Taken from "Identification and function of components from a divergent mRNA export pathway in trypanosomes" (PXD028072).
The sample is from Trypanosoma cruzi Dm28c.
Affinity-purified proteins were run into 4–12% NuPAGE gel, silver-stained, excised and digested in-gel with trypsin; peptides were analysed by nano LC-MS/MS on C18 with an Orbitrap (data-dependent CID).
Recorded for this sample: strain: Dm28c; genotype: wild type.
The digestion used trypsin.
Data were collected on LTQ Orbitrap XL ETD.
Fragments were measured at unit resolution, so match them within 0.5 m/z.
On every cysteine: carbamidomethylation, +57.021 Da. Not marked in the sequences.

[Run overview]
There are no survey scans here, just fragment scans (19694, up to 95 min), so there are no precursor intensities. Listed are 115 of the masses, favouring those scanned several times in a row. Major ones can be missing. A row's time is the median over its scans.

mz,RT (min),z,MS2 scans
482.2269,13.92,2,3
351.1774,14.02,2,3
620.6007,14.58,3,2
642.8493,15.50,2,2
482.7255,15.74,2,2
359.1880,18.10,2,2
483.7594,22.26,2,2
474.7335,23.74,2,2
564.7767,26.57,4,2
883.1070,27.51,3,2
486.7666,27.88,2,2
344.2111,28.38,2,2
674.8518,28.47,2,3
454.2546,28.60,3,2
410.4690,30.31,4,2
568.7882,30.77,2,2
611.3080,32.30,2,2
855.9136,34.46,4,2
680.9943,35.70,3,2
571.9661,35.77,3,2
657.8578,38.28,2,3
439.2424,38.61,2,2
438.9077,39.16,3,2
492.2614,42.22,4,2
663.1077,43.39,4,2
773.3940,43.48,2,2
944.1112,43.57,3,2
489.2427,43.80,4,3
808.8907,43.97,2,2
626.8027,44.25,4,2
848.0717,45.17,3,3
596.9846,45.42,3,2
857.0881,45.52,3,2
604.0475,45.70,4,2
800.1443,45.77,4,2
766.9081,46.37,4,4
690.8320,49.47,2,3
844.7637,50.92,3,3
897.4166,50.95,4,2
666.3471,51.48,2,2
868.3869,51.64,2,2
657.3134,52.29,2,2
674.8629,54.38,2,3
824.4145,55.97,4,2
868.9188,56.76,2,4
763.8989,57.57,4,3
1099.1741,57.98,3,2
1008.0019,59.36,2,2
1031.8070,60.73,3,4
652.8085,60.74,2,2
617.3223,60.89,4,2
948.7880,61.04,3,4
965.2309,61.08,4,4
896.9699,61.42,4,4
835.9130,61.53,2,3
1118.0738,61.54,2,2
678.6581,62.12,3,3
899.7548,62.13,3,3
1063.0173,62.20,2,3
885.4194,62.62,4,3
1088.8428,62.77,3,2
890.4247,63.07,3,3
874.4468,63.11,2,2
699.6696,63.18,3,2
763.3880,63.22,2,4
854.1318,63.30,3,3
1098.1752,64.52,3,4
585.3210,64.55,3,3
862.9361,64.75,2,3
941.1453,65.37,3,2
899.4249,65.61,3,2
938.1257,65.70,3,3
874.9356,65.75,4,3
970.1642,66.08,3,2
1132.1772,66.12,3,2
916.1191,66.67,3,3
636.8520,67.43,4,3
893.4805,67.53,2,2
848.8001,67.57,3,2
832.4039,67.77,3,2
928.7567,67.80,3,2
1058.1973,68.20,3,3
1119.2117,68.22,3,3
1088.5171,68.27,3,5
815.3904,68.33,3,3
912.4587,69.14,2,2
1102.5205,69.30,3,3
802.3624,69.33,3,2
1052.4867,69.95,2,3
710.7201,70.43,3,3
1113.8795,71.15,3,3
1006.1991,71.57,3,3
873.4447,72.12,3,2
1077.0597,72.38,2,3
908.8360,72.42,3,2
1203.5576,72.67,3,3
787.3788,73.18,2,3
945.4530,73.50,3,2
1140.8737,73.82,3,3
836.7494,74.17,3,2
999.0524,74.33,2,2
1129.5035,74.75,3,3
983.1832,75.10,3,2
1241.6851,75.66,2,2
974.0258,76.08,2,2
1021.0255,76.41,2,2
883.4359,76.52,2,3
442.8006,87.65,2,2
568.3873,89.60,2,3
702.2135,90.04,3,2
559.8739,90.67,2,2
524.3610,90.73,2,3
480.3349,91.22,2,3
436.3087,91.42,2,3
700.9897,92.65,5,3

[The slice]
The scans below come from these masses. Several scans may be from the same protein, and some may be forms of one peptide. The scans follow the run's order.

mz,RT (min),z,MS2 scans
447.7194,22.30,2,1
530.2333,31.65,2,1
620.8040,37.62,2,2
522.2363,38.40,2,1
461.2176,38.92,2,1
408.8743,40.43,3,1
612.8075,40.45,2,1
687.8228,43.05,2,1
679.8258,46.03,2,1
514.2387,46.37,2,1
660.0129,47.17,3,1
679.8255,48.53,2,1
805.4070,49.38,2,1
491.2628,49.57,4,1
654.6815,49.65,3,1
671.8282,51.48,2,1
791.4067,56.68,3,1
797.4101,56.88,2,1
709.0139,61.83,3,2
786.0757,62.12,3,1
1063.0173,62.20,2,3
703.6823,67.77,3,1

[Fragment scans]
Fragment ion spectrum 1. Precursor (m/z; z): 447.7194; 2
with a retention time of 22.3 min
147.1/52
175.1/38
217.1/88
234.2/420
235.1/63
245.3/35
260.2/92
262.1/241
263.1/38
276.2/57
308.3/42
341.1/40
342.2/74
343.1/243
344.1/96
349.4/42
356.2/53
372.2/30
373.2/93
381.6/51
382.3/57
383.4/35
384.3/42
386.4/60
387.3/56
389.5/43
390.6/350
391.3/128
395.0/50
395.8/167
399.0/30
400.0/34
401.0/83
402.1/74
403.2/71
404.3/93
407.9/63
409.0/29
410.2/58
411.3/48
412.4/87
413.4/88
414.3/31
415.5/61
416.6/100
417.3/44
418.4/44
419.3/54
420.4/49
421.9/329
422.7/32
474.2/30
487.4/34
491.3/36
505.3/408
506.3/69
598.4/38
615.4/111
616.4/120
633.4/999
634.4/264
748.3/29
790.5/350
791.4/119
Call: NFQTQEK
Match probability: 80%
Next best: another sequence or form - 20%
From: Phosphotransferase (TCDM_04644, V5BQ43), if the peptide is right
Assigned peaks: 234.2 -> a2; 262.1 -> b2; 276.2 -> y2; 372.2 -> b3-18; 373.2 -> b3-17; 390.6 -> y6^2+; 404.3 -> y3; 474.2 -> b4-17; 487.4 -> y4-18; 491.3 -> b4; 505.3 -> y4; 506.3 -> y4 13C; 615.4 -> y5-18; 616.4 -> y5-17; 633.4 -> y5; 634.4 -> y5 13C; 748.3 -> b6

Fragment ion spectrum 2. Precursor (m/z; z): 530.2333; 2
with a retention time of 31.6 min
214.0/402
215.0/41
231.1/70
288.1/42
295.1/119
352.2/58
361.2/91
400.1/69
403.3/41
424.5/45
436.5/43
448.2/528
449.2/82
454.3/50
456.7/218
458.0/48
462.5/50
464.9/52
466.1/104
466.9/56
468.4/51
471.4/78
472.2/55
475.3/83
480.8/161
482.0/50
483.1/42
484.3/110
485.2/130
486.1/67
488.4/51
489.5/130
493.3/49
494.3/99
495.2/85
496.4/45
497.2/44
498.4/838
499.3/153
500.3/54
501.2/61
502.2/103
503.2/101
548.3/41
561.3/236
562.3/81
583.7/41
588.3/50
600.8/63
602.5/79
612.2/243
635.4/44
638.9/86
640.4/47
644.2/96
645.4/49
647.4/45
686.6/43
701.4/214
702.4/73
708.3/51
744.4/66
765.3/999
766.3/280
Call: FM[Oxidation]GM[Oxidation]ISADR
Match probability: 99%
From: Phosphotransferase (TCDM_04644, V5BQ43)
Assigned peaks: 295.1 -> b2; 352.2 -> b3; 361.2 -> y3; 448.2 -> y4; 449.2 -> y4 13C; 456.7 -> y8^2+; 561.3 -> y5; 562.3 -> y5 13C; 612.2 -> b5; 708.3 -> y6; 765.3 -> y7; 766.3 -> y7 13C

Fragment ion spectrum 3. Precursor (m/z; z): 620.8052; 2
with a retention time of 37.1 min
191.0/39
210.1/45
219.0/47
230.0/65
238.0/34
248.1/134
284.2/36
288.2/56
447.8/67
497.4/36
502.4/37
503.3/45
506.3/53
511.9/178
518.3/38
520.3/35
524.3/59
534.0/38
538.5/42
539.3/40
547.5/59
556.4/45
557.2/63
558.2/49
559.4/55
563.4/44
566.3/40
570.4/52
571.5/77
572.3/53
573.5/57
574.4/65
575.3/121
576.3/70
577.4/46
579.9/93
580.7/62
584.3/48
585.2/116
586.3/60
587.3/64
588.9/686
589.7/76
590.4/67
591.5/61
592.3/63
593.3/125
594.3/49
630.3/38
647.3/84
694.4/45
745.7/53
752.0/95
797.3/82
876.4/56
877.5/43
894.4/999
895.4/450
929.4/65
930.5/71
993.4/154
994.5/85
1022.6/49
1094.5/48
Call: M[Oxidation]AKPWSFETK
Match probability: 99%
From: Phosphotransferase (TCDM_04644, V5BQ43)
Assigned peaks: 191.0 -> a2; 219.0 -> b2; 230.0 -> y2-18; 248.1 -> y2; 506.3 -> y4-18; 511.9 -> y8^2+; 524.3 -> y4; 593.3 -> y5-18; 630.3 -> b5; 797.3 -> y6; 876.4 -> y7-18; 894.4 -> y7; 895.4 -> y7 13C; 993.4 -> b8; 994.5 -> b8 13C; 1022.6 -> y8; 1094.5 -> b9

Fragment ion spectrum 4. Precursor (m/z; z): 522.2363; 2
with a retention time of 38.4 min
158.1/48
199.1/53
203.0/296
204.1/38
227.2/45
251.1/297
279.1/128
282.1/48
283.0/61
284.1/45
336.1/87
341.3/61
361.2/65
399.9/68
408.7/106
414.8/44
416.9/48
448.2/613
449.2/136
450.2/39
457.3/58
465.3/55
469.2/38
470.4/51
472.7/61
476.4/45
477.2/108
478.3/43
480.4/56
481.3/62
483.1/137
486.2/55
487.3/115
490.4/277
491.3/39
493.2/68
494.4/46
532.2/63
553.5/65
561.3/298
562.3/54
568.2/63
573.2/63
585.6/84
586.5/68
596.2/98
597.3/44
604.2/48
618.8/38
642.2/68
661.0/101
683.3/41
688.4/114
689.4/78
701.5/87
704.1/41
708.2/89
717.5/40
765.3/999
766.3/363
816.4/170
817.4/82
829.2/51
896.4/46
Against scan 2, the neutral mass is about 15.99 Da lighter. The peaks in common include that scan's y3, y4, y5, y6 and y7. Moved by the same mass: that scan's b2 to 279.1, b3 to 336.1, b5 to 596.2.
Call: FMGM[Oxidation]ISADR
Match probability: 99%
From: Phosphotransferase (TCDM_04644, V5BQ43)
Assigned peaks: 158.1 -> y1-17; 251.1 -> a2; 279.1 -> b2; 336.1 -> b3; 361.2 -> y3; 448.2 -> y4; 449.2 -> y4 13C; 483.1 -> b4; 561.3 -> y5; 562.3 -> y5 13C; 568.2 -> a5; 596.2 -> b5; 597.3 -> b5 13C; 683.3 -> b6; 708.2 -> y6; 765.3 -> y7; 766.3 -> y7 13C; 896.4 -> y8

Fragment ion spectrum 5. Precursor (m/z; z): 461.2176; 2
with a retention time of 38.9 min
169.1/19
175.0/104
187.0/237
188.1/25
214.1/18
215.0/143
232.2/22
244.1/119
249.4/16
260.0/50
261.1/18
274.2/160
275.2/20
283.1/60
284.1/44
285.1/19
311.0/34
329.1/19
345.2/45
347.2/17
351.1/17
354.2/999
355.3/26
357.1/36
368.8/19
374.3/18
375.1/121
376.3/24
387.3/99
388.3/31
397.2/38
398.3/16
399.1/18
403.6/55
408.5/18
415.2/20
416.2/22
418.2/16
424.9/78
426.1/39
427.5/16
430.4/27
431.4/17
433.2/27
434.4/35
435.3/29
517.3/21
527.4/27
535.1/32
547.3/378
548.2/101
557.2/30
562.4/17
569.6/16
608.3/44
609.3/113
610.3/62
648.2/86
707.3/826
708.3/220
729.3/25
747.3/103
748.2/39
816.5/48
Call: DVCCLVR
Match probability: 99%
From: Phosphotransferase (TCDM_04644, V5BQ43)
Assigned peaks: 175.0 -> y1; 187.0 -> a2; 215.0 -> b2; 274.2 -> y2; 354.2 -> y5^2+; 357.1 -> b3-18; 375.1 -> b3; 387.3 -> y3; 388.3 -> y3 13C; 535.1 -> b4; 547.3 -> y4; 548.2 -> y4 13C; 648.2 -> b5; 707.3 -> y5; 708.3 -> y5 13C; 729.3 -> b6-18; 747.3 -> b6; 748.2 -> b6 13C

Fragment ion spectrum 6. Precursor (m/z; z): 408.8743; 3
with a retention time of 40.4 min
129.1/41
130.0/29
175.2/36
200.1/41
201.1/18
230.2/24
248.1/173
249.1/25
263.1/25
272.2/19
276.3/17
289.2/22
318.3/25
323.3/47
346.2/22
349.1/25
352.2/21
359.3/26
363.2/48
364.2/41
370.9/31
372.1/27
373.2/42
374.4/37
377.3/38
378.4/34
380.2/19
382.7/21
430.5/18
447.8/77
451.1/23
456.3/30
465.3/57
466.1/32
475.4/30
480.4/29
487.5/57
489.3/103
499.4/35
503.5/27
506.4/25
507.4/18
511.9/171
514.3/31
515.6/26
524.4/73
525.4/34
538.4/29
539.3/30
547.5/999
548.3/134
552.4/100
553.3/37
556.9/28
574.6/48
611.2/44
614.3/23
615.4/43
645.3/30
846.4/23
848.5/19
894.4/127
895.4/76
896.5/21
Compared with scan 3, the neutral mass is about 15.99 Da lighter. Recurring here: that scan's y2, y7 and y8^2+. Moved by the same mass: scan 3's b5 to 614.3.
Call: MAKPWSFETK
Match probability: 99%
From: Phosphotransferase (TCDM_04644, V5BQ43)
Assigned peaks: 129.1 -> y1-18; 248.1 -> y2; 447.8 -> y7^2+; 489.3 -> b8^2+; 511.9 -> y8^2+; 547.5 -> y9^2+; 611.2 -> y5; 614.3 -> b5; 848.5 -> b7; 894.4 -> y7; 895.4 -> y7 13C

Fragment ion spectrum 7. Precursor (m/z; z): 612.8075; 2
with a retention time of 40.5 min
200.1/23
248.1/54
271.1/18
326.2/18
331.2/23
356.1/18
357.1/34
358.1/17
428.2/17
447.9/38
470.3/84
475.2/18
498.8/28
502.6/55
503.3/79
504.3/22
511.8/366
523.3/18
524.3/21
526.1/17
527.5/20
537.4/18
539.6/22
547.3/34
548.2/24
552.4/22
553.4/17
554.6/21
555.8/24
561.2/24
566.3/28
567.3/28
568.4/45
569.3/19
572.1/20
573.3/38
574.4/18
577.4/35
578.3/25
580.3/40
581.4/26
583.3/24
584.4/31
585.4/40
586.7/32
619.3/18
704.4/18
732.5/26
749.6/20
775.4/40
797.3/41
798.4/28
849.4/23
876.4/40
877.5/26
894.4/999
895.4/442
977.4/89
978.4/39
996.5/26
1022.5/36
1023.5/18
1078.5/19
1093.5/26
The same neutral mass as scan 6, in a different charge state and at about the same time. The peaks in common include scan 6's y2, y7, y8^2+ and y9^2+.
Call: MAKPWSFETK
Match probability: 99%
From: Phosphotransferase (TCDM_04644, V5BQ43)
Assigned peaks: 248.1 -> y2; 331.2 -> b3; 428.2 -> b4; 511.8 -> y8^2+; 524.3 -> y4; 547.3 -> y9^2+; 797.3 -> y6; 876.4 -> y7-18; 894.4 -> y7; 895.4 -> y7 13C; 977.4 -> b8; 978.4 -> b8 13C; 1022.5 -> y8; 1023.5 -> y8 13C; 1093.5 -> y9

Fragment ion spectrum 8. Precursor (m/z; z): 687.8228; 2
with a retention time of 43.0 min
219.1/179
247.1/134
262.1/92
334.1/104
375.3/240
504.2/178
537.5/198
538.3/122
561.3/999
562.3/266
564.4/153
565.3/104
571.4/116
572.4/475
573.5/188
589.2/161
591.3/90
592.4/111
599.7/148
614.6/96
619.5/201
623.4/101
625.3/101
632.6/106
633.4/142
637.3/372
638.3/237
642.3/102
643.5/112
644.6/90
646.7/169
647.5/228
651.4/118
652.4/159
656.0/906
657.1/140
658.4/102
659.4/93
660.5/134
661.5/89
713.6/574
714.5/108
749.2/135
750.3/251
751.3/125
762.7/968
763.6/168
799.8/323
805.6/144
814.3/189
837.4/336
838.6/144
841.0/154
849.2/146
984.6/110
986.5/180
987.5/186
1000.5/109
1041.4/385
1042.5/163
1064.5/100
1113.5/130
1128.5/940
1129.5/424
Call: M[Oxidation]VSGM[Oxidation]YLGEISR
Match probability: 99%
From: Phosphotransferase (TCDM_04644, V5BQ43)
Assigned peaks: 219.1 -> a2; 247.1 -> b2; 262.1 -> y2; 334.1 -> b3; 375.3 -> y3; 504.2 -> y4; 561.3 -> y5; 562.3 -> y5 13C; 814.3 -> b7; 837.4 -> y7; 838.6 -> y7 13C; 984.6 -> y8; 1000.5 -> b9; 1041.4 -> y9; 1042.5 -> y9 13C; 1113.5 -> b10; 1128.5 -> y10; 1129.5 -> y10 13C

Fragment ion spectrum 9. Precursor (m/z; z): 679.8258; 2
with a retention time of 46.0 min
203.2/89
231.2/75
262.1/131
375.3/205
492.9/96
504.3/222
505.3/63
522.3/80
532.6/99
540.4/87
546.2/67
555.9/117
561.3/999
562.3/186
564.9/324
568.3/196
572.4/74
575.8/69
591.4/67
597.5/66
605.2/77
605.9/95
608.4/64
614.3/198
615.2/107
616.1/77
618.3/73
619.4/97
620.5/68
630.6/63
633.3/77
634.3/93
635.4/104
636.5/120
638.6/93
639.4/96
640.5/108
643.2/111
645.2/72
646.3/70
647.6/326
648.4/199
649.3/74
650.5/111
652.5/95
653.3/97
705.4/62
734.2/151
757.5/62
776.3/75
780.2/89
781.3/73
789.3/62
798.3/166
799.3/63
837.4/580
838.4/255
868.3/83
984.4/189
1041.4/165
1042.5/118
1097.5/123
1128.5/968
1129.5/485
Compared with scan 8, the neutral mass is about 15.99 Da lighter. Recurring here: scan 8's y2, y4, y5, y7, y9 and y10. Shifted by that mass: that scan's b2 to 231.2, b7 to 798.3, b10 to 1097.5.
Call: MVSGM[Oxidation]YLGEISR
Match probability: 99%
From: Phosphotransferase (TCDM_04644, V5BQ43)
Assigned peaks: 203.2 -> a2; 231.2 -> b2; 262.1 -> y2; 375.3 -> y3 or b4; 492.9 -> y8^2+; 504.3 -> y4; 505.3 -> y4 13C; 522.3 -> b5; 555.9 -> y10-18^2+; 561.3 -> y5; 562.3 -> y5 13C; 564.9 -> y10^2+; 614.3 -> y11^2+; 798.3 -> b7; 799.3 -> b7 13C; 837.4 -> y7; 838.4 -> y7 13C; 984.4 -> b9 or y8; 1041.4 -> y9; 1042.5 -> y9 13C; 1097.5 -> b10; 1128.5 -> y10; 1129.5 -> y10 13C

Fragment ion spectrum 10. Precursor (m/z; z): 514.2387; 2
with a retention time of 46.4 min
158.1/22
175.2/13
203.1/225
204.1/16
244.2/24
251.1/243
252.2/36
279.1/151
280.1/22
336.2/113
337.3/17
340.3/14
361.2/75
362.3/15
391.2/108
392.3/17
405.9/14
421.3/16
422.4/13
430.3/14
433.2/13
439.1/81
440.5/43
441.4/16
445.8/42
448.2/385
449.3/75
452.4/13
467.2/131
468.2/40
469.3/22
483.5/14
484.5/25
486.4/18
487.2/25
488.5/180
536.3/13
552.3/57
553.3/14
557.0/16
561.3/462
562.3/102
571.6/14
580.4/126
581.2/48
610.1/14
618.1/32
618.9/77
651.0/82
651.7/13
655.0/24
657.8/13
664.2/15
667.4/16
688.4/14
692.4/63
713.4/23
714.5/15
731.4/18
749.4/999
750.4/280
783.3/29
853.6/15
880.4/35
Compared with scan 4, the neutral mass is about 16.00 Da lighter. The peaks in common include that scan's b2, b3, y3, y4 and y5. Moved by the same mass: that scan's b4 to 467.2, b5 to 580.4, y6 to 692.4, y7 to 749.4, y8 to 880.4.
Call: FMGMISADR
Match probability: 99%
From: Phosphotransferase (TCDM_04644, V5BQ43)
Assigned peaks: 158.1 -> y1-17; 251.1 -> a2; 279.1 -> b2; 336.2 -> b3; 361.2 -> y3; 362.3 -> y3 13C; 439.1 -> a4; 448.2 -> y4; 467.2 -> b4; 468.2 -> b4 13C; 552.3 -> a5; 561.3 -> y5; 580.4 -> b5; 581.2 -> b5 13C; 692.4 -> y6; 749.4 -> y7; 750.4 -> y7 13C; 880.4 -> y8

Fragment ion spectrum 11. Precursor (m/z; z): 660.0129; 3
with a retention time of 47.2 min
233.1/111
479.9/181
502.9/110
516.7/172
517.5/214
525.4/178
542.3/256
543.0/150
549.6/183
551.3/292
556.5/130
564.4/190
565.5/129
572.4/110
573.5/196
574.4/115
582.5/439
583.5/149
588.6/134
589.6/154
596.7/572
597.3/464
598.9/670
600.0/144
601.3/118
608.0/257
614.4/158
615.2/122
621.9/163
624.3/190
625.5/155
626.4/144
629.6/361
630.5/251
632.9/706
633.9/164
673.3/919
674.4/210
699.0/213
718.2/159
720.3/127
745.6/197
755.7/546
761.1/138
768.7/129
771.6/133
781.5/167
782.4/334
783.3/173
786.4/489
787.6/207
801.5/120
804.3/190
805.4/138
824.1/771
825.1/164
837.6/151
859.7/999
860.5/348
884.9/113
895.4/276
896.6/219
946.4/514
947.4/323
Call: M[Oxidation]IAHLAELHCLPSALASK
Match probability: 99%
From: Phosphotransferase (TCDM_04644, V5BQ43)
Assigned peaks: 233.1 -> a2; 516.7 -> b9^2+; 542.3 -> y10^2+; 582.5 -> b16^3+ or b5; 596.7 -> b10^2+; 598.9 -> y11^2+; 673.3 -> y7; 674.4 -> y7 13C; 699.0 -> y13^2+; 755.7 -> y14^2+; 782.4 -> b7; 783.3 -> b7 13C; 786.4 -> y8; 787.6 -> y8 13C; 824.1 -> y15^2+; 837.6 -> b15^2+; 859.7 -> y16^2+; 895.4 -> b8; 946.4 -> y9; 947.4 -> y9 13C

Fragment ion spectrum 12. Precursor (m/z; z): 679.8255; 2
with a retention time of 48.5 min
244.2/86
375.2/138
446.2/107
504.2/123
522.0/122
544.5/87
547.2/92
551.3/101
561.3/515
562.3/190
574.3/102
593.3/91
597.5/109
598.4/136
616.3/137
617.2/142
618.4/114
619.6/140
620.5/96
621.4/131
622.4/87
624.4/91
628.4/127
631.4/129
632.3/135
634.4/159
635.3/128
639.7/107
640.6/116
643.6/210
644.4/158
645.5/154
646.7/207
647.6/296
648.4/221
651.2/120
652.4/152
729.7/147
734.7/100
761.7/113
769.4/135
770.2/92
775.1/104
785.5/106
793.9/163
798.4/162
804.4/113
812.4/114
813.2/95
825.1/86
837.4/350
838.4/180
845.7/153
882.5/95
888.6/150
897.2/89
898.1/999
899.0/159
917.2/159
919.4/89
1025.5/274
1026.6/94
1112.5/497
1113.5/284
Same precursor as scan 9, but 2 min later. A modification may sit on another residue here, which would move the fragments between the two sites. The peaks in common include scan 9's b7, y5 and y7.
Call: M[Oxidation]VSGMYLGEISR
Match probability: 98%
From: Phosphotransferase (TCDM_04644, V5BQ43)
Assigned peaks: 375.2 -> y3; 504.2 -> y4 or b5-18; 561.3 -> y5; 562.3 -> y5 13C; 798.4 -> b7; 837.4 -> y7; 838.4 -> y7 13C; 1025.5 -> y9; 1026.6 -> y9 13C; 1112.5 -> y10; 1113.5 -> y10 13C

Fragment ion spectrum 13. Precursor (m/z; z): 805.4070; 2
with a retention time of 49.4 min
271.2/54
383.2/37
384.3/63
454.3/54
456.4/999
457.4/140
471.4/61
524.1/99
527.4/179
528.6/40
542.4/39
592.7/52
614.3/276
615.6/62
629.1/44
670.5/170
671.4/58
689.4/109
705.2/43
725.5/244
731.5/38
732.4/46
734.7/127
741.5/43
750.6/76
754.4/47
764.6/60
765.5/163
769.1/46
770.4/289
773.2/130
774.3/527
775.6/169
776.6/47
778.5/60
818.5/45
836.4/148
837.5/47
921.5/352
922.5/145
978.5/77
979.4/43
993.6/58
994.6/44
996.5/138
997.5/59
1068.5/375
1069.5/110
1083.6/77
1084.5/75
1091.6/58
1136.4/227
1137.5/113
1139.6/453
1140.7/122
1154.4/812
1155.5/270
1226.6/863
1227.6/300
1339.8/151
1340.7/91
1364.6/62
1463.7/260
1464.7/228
Call: AAQISAM[Oxidation]FCSAPLVK
Match probability: 99%
From: Phosphotransferase (TCDM_04644, V5BQ43)
Assigned peaks: 271.2 -> b3; 384.3 -> b4; 454.3 -> b5-17; 456.4 -> y4; 457.4 -> y4 13C; 471.4 -> b5; 524.1 -> b6-18; 527.4 -> y5; 528.6 -> y5 13C; 542.4 -> b6; 614.3 -> y6; 670.5 -> y12^2+; 689.4 -> b7; 725.5 -> y13-18^2+; 734.7 -> y13^2+; 774.3 -> y7; 818.5 -> b8-18; 836.4 -> b8; 837.5 -> b8 13C; 921.5 -> y8; 922.5 -> y8 13C; 978.5 -> b9-18; 996.5 -> b9; 997.5 -> b9 13C; 1068.5 -> y9; 1069.5 -> y9 13C; 1083.6 -> b10; 1136.4 -> b11-18; 1139.6 -> y10; 1140.7 -> y10 13C; 1154.4 -> b11; 1155.5 -> b11 13C; 1226.6 -> y11; 1227.6 -> y11 13C; 1339.8 -> y12; 1340.7 -> y12 13C; 1364.6 -> b13; 1463.7 -> b14; 1464.7 -> b14 13C

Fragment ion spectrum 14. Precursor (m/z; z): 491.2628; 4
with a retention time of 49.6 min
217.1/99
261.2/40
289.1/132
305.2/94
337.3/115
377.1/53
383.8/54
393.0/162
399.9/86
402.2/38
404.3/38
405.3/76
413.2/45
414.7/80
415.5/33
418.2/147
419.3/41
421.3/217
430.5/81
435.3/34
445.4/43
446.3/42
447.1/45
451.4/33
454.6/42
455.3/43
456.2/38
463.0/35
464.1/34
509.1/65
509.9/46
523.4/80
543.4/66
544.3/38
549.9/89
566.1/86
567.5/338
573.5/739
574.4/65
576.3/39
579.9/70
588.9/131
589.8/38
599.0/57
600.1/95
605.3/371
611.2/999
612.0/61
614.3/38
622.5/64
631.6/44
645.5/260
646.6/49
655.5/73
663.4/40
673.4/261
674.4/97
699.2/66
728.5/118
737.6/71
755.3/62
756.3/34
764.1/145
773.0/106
Call: MIAHLAELHCLPSALASK
Match probability: 99%
From: Phosphotransferase (TCDM_04644, V5BQ43)
Assigned peaks: 217.1 -> a2 or y2-17; 305.2 -> y3; 337.3 -> y7^2+; 393.0 -> b10^3+; 399.9 -> y11^3+; 418.2 -> y4; 419.3 -> y4 13C; 549.9 -> y15^3+; 573.5 -> y16^3+; 576.3 -> y6; 588.9 -> b10^2+; 611.2 -> y17^3+; 645.5 -> b11^2+; 663.4 -> y12^2+; 673.4 -> y7; 674.4 -> y7 13C; 728.5 -> b13-18^2+; 764.1 -> b14-18^2+; 773.0 -> b14^2+

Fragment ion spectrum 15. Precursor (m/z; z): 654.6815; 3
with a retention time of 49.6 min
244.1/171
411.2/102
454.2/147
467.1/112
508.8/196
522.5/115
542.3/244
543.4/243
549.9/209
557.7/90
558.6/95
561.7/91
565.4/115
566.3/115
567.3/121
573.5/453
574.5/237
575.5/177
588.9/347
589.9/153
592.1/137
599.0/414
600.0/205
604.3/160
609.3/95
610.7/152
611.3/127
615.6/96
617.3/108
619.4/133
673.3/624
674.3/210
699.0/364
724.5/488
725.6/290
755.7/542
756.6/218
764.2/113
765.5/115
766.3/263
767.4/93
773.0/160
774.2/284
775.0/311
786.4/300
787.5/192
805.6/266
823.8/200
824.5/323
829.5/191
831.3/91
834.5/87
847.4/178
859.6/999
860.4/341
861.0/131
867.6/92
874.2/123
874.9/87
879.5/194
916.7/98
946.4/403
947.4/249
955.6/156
Same neutral mass as scan 14, in a different charge state and at about the same time. The peaks in common include that scan's b10^2+, b14^2+, y7 and y16^3+.
Call: MIAHLAELHCLPSALASK
Match probability: 99%
From: Phosphotransferase (TCDM_04644, V5BQ43)
Assigned peaks: 508.8 -> b9^2+; 542.3 -> y10^2+; 573.5 -> y16^3+; 588.9 -> b10^2+; 599.0 -> y11^2+; 673.3 -> y7; 674.3 -> y7 13C; 699.0 -> y13^2+; 755.7 -> y14^2+; 766.3 -> b7; 767.4 -> b7 13C; 773.0 -> b14^2+; 786.4 -> y8; 787.5 -> y8 13C; 829.5 -> b15^2+; 859.6 -> y16^2+; 879.5 -> b8; 946.4 -> y9; 947.4 -> y9 13C

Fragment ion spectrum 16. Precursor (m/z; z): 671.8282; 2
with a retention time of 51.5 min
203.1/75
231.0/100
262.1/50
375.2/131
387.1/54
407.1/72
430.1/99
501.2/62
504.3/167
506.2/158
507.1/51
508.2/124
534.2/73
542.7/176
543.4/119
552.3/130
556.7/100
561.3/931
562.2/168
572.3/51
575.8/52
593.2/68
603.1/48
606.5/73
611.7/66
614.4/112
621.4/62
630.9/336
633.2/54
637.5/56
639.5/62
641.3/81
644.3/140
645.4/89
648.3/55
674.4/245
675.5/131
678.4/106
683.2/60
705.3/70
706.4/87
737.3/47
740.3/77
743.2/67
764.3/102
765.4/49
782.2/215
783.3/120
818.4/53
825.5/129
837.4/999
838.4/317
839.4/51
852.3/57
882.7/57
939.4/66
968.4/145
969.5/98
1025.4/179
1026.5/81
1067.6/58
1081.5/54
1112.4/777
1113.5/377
Against scan 12, this peptide measures about 15.99 Da lighter. Recurring here: that scan's y5, y7, y9 and y10.
Call: MVSGMYLGEISR
Match probability: 99%
From: Phosphotransferase (TCDM_04644, V5BQ43)
Assigned peaks: 203.1 -> a2; 231.0 -> b2; 262.1 -> y2; 375.2 -> b4 or y3; 504.3 -> y4; 506.2 -> b5; 507.1 -> b5 13C; 556.7 -> y10^2+; 561.3 -> y5; 562.2 -> y5 13C; 606.5 -> y11^2+; 674.4 -> y6; 675.5 -> y6 13C; 764.3 -> b7-18; 765.4 -> b7-18 13C; 837.4 -> y7; 838.4 -> y7 13C; 839.4 -> b8; 968.4 -> y8; 969.5 -> y8 13C; 1025.4 -> y9; 1026.5 -> y9 13C; 1081.5 -> b10; 1112.4 -> y10; 1113.5 -> y10 13C

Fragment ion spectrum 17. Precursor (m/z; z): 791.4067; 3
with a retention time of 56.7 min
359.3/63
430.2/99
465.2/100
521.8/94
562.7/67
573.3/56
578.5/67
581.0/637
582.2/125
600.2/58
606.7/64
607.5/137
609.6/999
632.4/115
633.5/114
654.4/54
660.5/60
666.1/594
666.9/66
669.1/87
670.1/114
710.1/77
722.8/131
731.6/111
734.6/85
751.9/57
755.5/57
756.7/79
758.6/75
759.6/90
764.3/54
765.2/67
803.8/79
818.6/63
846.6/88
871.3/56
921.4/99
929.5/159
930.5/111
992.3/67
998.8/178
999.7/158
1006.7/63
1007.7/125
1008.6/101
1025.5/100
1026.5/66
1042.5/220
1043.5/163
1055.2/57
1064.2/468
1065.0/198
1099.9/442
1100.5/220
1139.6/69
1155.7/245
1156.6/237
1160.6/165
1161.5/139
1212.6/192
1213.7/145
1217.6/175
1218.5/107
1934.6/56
Call: LLQQNM[Oxidation]NAILGPGCDVTTALAR
Match probability: 90%
From: Phosphotransferase (TCDM_04644, V5BQ43)
Assigned peaks: 359.3 -> y3; 430.2 -> y4; 465.2 -> b4-18 or b8^2+; 521.8 -> b9^2+; 578.5 -> b10^2+; 581.0 -> y11^2+; 600.2 -> y12-18^2+; 606.7 -> b11^2+; 609.6 -> y12^2+; 632.4 -> y6; 666.1 -> y13^2+; 722.8 -> y14^2+; 731.6 -> y7; 764.3 -> b14^2+; 846.6 -> y8; 871.3 -> b16^2+; 921.4 -> b17^2+; 929.5 -> b8; 930.5 -> b8 13C; 998.8 -> b19-18^2+; 1006.7 -> y9; 1007.7 -> b19^2+; 1025.5 -> b9-17; 1026.5 -> b9-17 13C; 1042.5 -> b9; 1043.5 -> b9 13C; 1055.2 -> b20-18^2+; 1064.2 -> b20^2+; 1099.9 -> b21^2+; 1155.7 -> b10; 1160.6 -> y11; 1161.5 -> y11 13C; 1212.6 -> b11; 1213.7 -> b11 13C; 1217.6 -> y12; 1218.5 -> y12 13C

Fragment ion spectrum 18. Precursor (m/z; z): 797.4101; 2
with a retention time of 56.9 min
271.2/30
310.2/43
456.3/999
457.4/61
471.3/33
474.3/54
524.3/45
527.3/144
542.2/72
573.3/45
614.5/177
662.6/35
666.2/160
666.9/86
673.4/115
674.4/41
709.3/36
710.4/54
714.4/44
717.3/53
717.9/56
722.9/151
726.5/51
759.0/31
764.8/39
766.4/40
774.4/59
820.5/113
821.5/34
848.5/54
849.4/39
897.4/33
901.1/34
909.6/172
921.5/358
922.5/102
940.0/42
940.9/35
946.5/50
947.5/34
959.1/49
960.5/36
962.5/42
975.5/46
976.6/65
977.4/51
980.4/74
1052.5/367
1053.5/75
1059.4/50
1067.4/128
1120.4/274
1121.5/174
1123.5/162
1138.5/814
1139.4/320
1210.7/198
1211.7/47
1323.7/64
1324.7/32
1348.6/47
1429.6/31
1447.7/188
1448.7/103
Compared with scan 13, the neutral mass is about 15.99 Da lighter. Shared peaks include that scan's b3, b5, b6, y4, y5, y6, y7 and y8. Moved by the same mass: that scan's b7 to 673.4, b8 to 820.5, b9 to 980.4, b10 to 1067.4, b11 to 1138.5.
Call: AAQISAMFCSAPLVK
Match probability: 99%
From: Phosphotransferase (TCDM_04644, V5BQ43)
Assigned peaks: 271.2 -> b3; 456.3 -> y4; 457.4 -> y4 13C; 471.3 -> b5; 524.3 -> b6-18; 527.3 -> y5; 542.2 -> b6; 614.5 -> y6; 673.4 -> b7; 674.4 -> b7 13C; 726.5 -> y13^2+; 774.4 -> y7; 820.5 -> b8; 821.5 -> b8 13C; 921.5 -> y8; 922.5 -> y8 13C; 962.5 -> b9-18; 980.4 -> b9; 1052.5 -> y9; 1053.5 -> y9 13C; 1067.4 -> b10; 1120.4 -> b11-18; 1121.5 -> b11-18 13C; 1123.5 -> y10; 1138.5 -> b11; 1139.4 -> b11 13C; 1210.7 -> y11; 1211.7 -> y11 13C; 1323.7 -> y12; 1324.7 -> y12 13C; 1348.6 -> b13; 1429.6 -> b14-18; 1447.7 -> b14; 1448.7 -> b14 13C

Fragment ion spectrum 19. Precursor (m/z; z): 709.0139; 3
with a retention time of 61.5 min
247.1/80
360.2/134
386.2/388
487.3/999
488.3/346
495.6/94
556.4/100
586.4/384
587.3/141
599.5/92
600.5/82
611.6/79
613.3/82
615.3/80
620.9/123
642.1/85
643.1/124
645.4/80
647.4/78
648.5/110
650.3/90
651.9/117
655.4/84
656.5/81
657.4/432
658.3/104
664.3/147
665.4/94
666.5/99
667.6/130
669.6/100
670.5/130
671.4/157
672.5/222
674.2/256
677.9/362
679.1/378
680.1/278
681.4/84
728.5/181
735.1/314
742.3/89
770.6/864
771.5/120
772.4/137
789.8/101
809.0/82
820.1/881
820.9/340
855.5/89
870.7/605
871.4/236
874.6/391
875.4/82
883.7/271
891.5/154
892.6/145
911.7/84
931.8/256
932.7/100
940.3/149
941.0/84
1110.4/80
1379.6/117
Call: FVLPVTAYDEAM[Oxidation]DAVTPNR
Match probability: 99%
From: Phosphotransferase (TCDM_04644, V5BQ43)
Assigned peaks: 247.1 -> b2; 360.2 -> b3; 386.2 -> y3; 487.3 -> y4; 488.3 -> y4 13C; 556.4 -> b5; 586.4 -> y5; 587.3 -> y5 13C; 657.4 -> y6 or b6; 728.5 -> b7; 735.1 -> y13^2+ or b13^2+; 770.6 -> b14^2+; 772.4 -> y7; 820.1 -> b15^2+; 870.7 -> b16^2+; 874.6 -> y16-18^2+; 883.7 -> y16^2+; 891.5 -> b8; 940.3 -> y17^2+; 1379.6 -> y12-18

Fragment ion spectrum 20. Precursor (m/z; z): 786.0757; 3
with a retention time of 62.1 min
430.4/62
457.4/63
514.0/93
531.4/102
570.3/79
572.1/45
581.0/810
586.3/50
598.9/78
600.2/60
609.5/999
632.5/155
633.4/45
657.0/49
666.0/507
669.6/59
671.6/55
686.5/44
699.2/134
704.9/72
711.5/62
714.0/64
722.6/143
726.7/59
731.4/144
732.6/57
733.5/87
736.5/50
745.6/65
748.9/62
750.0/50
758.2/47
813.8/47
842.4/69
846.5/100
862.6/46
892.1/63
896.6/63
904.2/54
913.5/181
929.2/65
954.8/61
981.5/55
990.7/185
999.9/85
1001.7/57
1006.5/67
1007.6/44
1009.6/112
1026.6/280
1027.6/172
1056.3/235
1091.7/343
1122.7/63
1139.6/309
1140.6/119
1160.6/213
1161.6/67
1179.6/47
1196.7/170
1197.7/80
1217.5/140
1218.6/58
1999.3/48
Against scan 17, this peptide measures about 15.99 Da lighter. Shared peaks include scan 17's y8, y9, y11, y11^2+, y12, y12^2+, y13^2+ and y14^2+. Shifted by that mass, divided by the ion's charge: that scan's b8 to 913.5, b9 to 1026.6, b9^2+ to 514.0, b10 to 1139.6, b11 to 1196.7.
Call: LLQQNMNAILGPGCDVTTALAR
Match probability: 99%
From: Phosphotransferase (TCDM_04644, V5BQ43)
Assigned peaks: 430.4 -> y4; 514.0 -> b9^2+; 531.4 -> y5; 581.0 -> y11^2+; 598.9 -> b11^2+; 609.5 -> y12^2+; 632.5 -> y6; 633.4 -> y6 13C; 657.0 -> y13-18^2+; 666.0 -> y13^2+; 711.5 -> b6-17; 722.6 -> y14^2+; 731.4 -> y7; 732.6 -> y7 13C; 748.9 -> y15-18^2+; 842.4 -> b7; 846.5 -> y8; 913.5 -> b8; 990.7 -> b19-18^2+; 999.9 -> b19^2+; 1001.7 -> y19^2+; 1006.5 -> y9; 1007.6 -> y9 13C; 1009.6 -> b9-17; 1026.6 -> b9; 1027.6 -> b9 13C; 1056.3 -> b20^2+; 1091.7 -> b21^2+; 1139.6 -> b10; 1140.6 -> b10 13C; 1160.6 -> y11; 1161.6 -> y11 13C; 1196.7 -> b11; 1197.7 -> b11 13C; 1217.5 -> y12; 1218.6 -> y12 13C

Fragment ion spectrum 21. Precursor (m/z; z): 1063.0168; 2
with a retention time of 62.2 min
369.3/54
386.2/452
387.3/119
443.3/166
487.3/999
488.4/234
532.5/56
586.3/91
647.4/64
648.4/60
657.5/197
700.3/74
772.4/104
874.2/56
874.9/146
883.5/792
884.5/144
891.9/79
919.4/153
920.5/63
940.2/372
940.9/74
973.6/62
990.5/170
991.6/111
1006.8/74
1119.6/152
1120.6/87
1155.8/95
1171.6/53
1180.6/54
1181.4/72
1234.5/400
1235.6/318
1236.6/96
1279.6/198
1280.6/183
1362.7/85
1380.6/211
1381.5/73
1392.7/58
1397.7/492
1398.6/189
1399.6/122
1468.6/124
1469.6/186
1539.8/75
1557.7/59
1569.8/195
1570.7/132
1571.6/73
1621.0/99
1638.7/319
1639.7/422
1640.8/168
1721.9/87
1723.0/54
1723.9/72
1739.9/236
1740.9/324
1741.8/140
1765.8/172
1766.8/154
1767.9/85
The same neutral mass as scan 19, at another charge. Shared peaks include scan 19's y3, y4, y5, y7, y16^2+ and y17^2+.
Call: FVLPVTAYDEAM[Oxidation]DAVTPNR
Match probability: 99%
From: Phosphotransferase (TCDM_04644, V5BQ43)
Assigned peaks: 369.3 -> y3-17; 386.2 -> y3; 387.3 -> y3 13C; 487.3 -> y4; 488.4 -> y4 13C; 586.3 -> y5; 657.5 -> b6 or y6; 700.3 -> a7; 772.4 -> y7; 883.5 -> y16^2+; 919.4 -> y8; 920.5 -> y8 13C; 940.2 -> y17^2+; 973.6 -> y9-17; 990.5 -> y9; 991.6 -> y9 13C; 1119.6 -> y10; 1120.6 -> y10 13C; 1234.5 -> y11; 1235.6 -> y11 13C; 1380.6 -> y12-17; 1381.5 -> y12-17 13C; 1397.7 -> y12; 1398.6 -> y12 13C; 1468.6 -> y13; 1539.8 -> b14; 1569.8 -> y14; 1570.7 -> y14 13C; 1638.7 -> b15; 1721.9 -> b16-18; 1723.0 -> b16-18 13C; 1739.9 -> b16; 1765.8 -> y16; 1766.8 -> y16 13C

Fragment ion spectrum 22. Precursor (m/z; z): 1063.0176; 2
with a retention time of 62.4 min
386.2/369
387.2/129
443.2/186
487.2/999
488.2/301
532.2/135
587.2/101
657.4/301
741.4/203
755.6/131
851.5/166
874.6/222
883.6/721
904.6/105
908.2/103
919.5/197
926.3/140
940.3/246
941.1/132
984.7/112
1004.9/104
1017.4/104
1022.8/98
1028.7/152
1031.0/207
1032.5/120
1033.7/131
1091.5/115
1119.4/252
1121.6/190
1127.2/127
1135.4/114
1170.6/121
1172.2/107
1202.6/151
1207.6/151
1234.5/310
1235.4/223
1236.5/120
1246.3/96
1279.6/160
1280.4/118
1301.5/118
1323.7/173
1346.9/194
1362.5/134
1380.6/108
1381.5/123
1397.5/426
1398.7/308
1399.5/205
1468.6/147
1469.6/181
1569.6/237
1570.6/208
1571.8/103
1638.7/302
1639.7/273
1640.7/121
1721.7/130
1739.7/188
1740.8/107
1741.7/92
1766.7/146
Same neutral mass as scan 19, at another charge. Recurring here: that scan's y3, y4 and y16^2+.
Call: FVLPVTAYDEAM[Oxidation]DAVTPNR
Match probability: 99%
From: Phosphotransferase (TCDM_04644, V5BQ43)
Assigned peaks: 386.2 -> y3; 387.2 -> y3 13C; 487.2 -> y4; 488.2 -> y4 13C; 657.4 -> b6 or y6; 883.6 -> y16^2+; 919.5 -> y8; 1119.4 -> y10; 1135.4 -> b10; 1234.5 -> y11; 1235.4 -> y11 13C; 1397.5 -> y12; 1398.7 -> y12 13C; 1468.6 -> b13 or y13; 1569.6 -> y14; 1570.6 -> y14 13C; 1638.7 -> b15; 1639.7 -> b15 13C; 1721.7 -> b16-18; 1739.7 -> b16; 1740.8 -> b16 13C

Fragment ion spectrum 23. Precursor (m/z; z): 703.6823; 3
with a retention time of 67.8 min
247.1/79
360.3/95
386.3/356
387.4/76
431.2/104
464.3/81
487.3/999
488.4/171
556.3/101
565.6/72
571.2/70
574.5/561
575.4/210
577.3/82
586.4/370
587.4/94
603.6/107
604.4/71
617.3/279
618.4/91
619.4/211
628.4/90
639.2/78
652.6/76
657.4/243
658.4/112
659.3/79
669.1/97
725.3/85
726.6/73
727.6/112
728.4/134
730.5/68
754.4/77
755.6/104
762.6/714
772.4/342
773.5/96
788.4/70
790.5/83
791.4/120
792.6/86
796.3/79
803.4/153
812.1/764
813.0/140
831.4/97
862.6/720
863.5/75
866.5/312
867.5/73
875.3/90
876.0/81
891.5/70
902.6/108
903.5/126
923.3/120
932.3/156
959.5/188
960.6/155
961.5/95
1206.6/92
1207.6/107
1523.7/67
Compared with scan 21, the neutral mass is about 15.99 Da lighter. Recurring here: that scan's y3, y4, y5 and y7. Shifted by that mass, divided by the ion's charge: scan 21's b14 to 1523.7, y8 to 903.5, y16^2+ to 875.3, y17^2+ to 932.3.
Call: FVLPVTAYDEAMDAVTPNR
Match probability: 99%
From: Phosphotransferase (TCDM_04644, V5BQ43)
Assigned peaks: 247.1 -> b2; 360.3 -> b3; 386.3 -> y3; 387.4 -> y3 13C; 487.3 -> y4; 488.4 -> y4 13C; 556.3 -> b5; 586.4 -> y5; 587.4 -> y5 13C; 657.4 -> y6 or b6; 728.4 -> b7; 754.4 -> y7-18; 762.6 -> b14^2+; 772.4 -> y7; 773.5 -> y7 13C; 812.1 -> b15^2+; 862.6 -> b16^2+; 866.5 -> y16-18^2+; 875.3 -> y16^2+; 891.5 -> b8; 903.5 -> y8; 932.3 -> y17^2+; 1206.6 -> b11; 1523.7 -> b14

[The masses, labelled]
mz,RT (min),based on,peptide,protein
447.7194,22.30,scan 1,NFQTQEK (uncertain),"Phosphotransferase (V5BQ43), if the peptide is right"
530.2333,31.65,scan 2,FM[Oxidation]GM[Oxidation]ISADR,Phosphotransferase (V5BQ43)
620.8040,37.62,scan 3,M[Oxidation]AKPWSFETK,Phosphotransferase (V5BQ43)
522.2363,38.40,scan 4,FMGM[Oxidation]ISADR,Phosphotransferase (V5BQ43)
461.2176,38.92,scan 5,DVCCLVR,Phosphotransferase (V5BQ43)
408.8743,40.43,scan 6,MAKPWSFETK,Phosphotransferase (V5BQ43)
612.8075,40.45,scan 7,MAKPWSFETK,Phosphotransferase (V5BQ43)
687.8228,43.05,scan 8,M[Oxidation]VSGM[Oxidation]YLGEISR,Phosphotransferase (V5BQ43)
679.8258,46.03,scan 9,MVSGM[Oxidation]YLGEISR,Phosphotransferase (V5BQ43)
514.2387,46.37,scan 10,FMGMISADR,Phosphotransferase (V5BQ43)
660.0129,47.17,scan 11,M[Oxidation]IAHLAELHCLPSALASK,Phosphotransferase (V5BQ43)
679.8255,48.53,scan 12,M[Oxidation]VSGMYLGEISR,Phosphotransferase (V5BQ43)
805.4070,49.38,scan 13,AAQISAM[Oxidation]FCSAPLVK,Phosphotransferase (V5BQ43)
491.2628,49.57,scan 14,MIAHLAELHCLPSALASK,Phosphotransferase (V5BQ43)
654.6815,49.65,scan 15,MIAHLAELHCLPSALASK,Phosphotransferase (V5BQ43)
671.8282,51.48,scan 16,MVSGMYLGEISR,Phosphotransferase (V5BQ43)
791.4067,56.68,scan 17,LLQQNM[Oxidation]NAILGPGCDVTTALAR,Phosphotransferase (V5BQ43)
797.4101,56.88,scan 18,AAQISAMFCSAPLVK,Phosphotransferase (V5BQ43)
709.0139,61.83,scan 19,FVLPVTAYDEAM[Oxidation]DAVTPNR,Phosphotransferase (V5BQ43)
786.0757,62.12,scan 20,LLQQNMNAILGPGCDVTTALAR,Phosphotransferase (V5BQ43)
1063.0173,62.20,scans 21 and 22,FVLPVTAYDEAM[Oxidation]DAVTPNR,Phosphotransferase (V5BQ43)
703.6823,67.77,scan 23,FVLPVTAYDEAMDAVTPNR,Phosphotransferase (V5BQ43)

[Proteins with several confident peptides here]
- Scans 2, 3, 4, 5, 6, 7, 8, 9, 10, 11, 12, 13, 14, 15, 16, 17, 18, 19, 20, 21, 22 and 23: 8 peptides of Phosphotransferase (TCDM_04644, V5BQ43). These scans cover residues 279-297, 305-316, 318-354, 384-390, 393-407 and 432-453 of its 471 residues. Scan 1 may belong here too.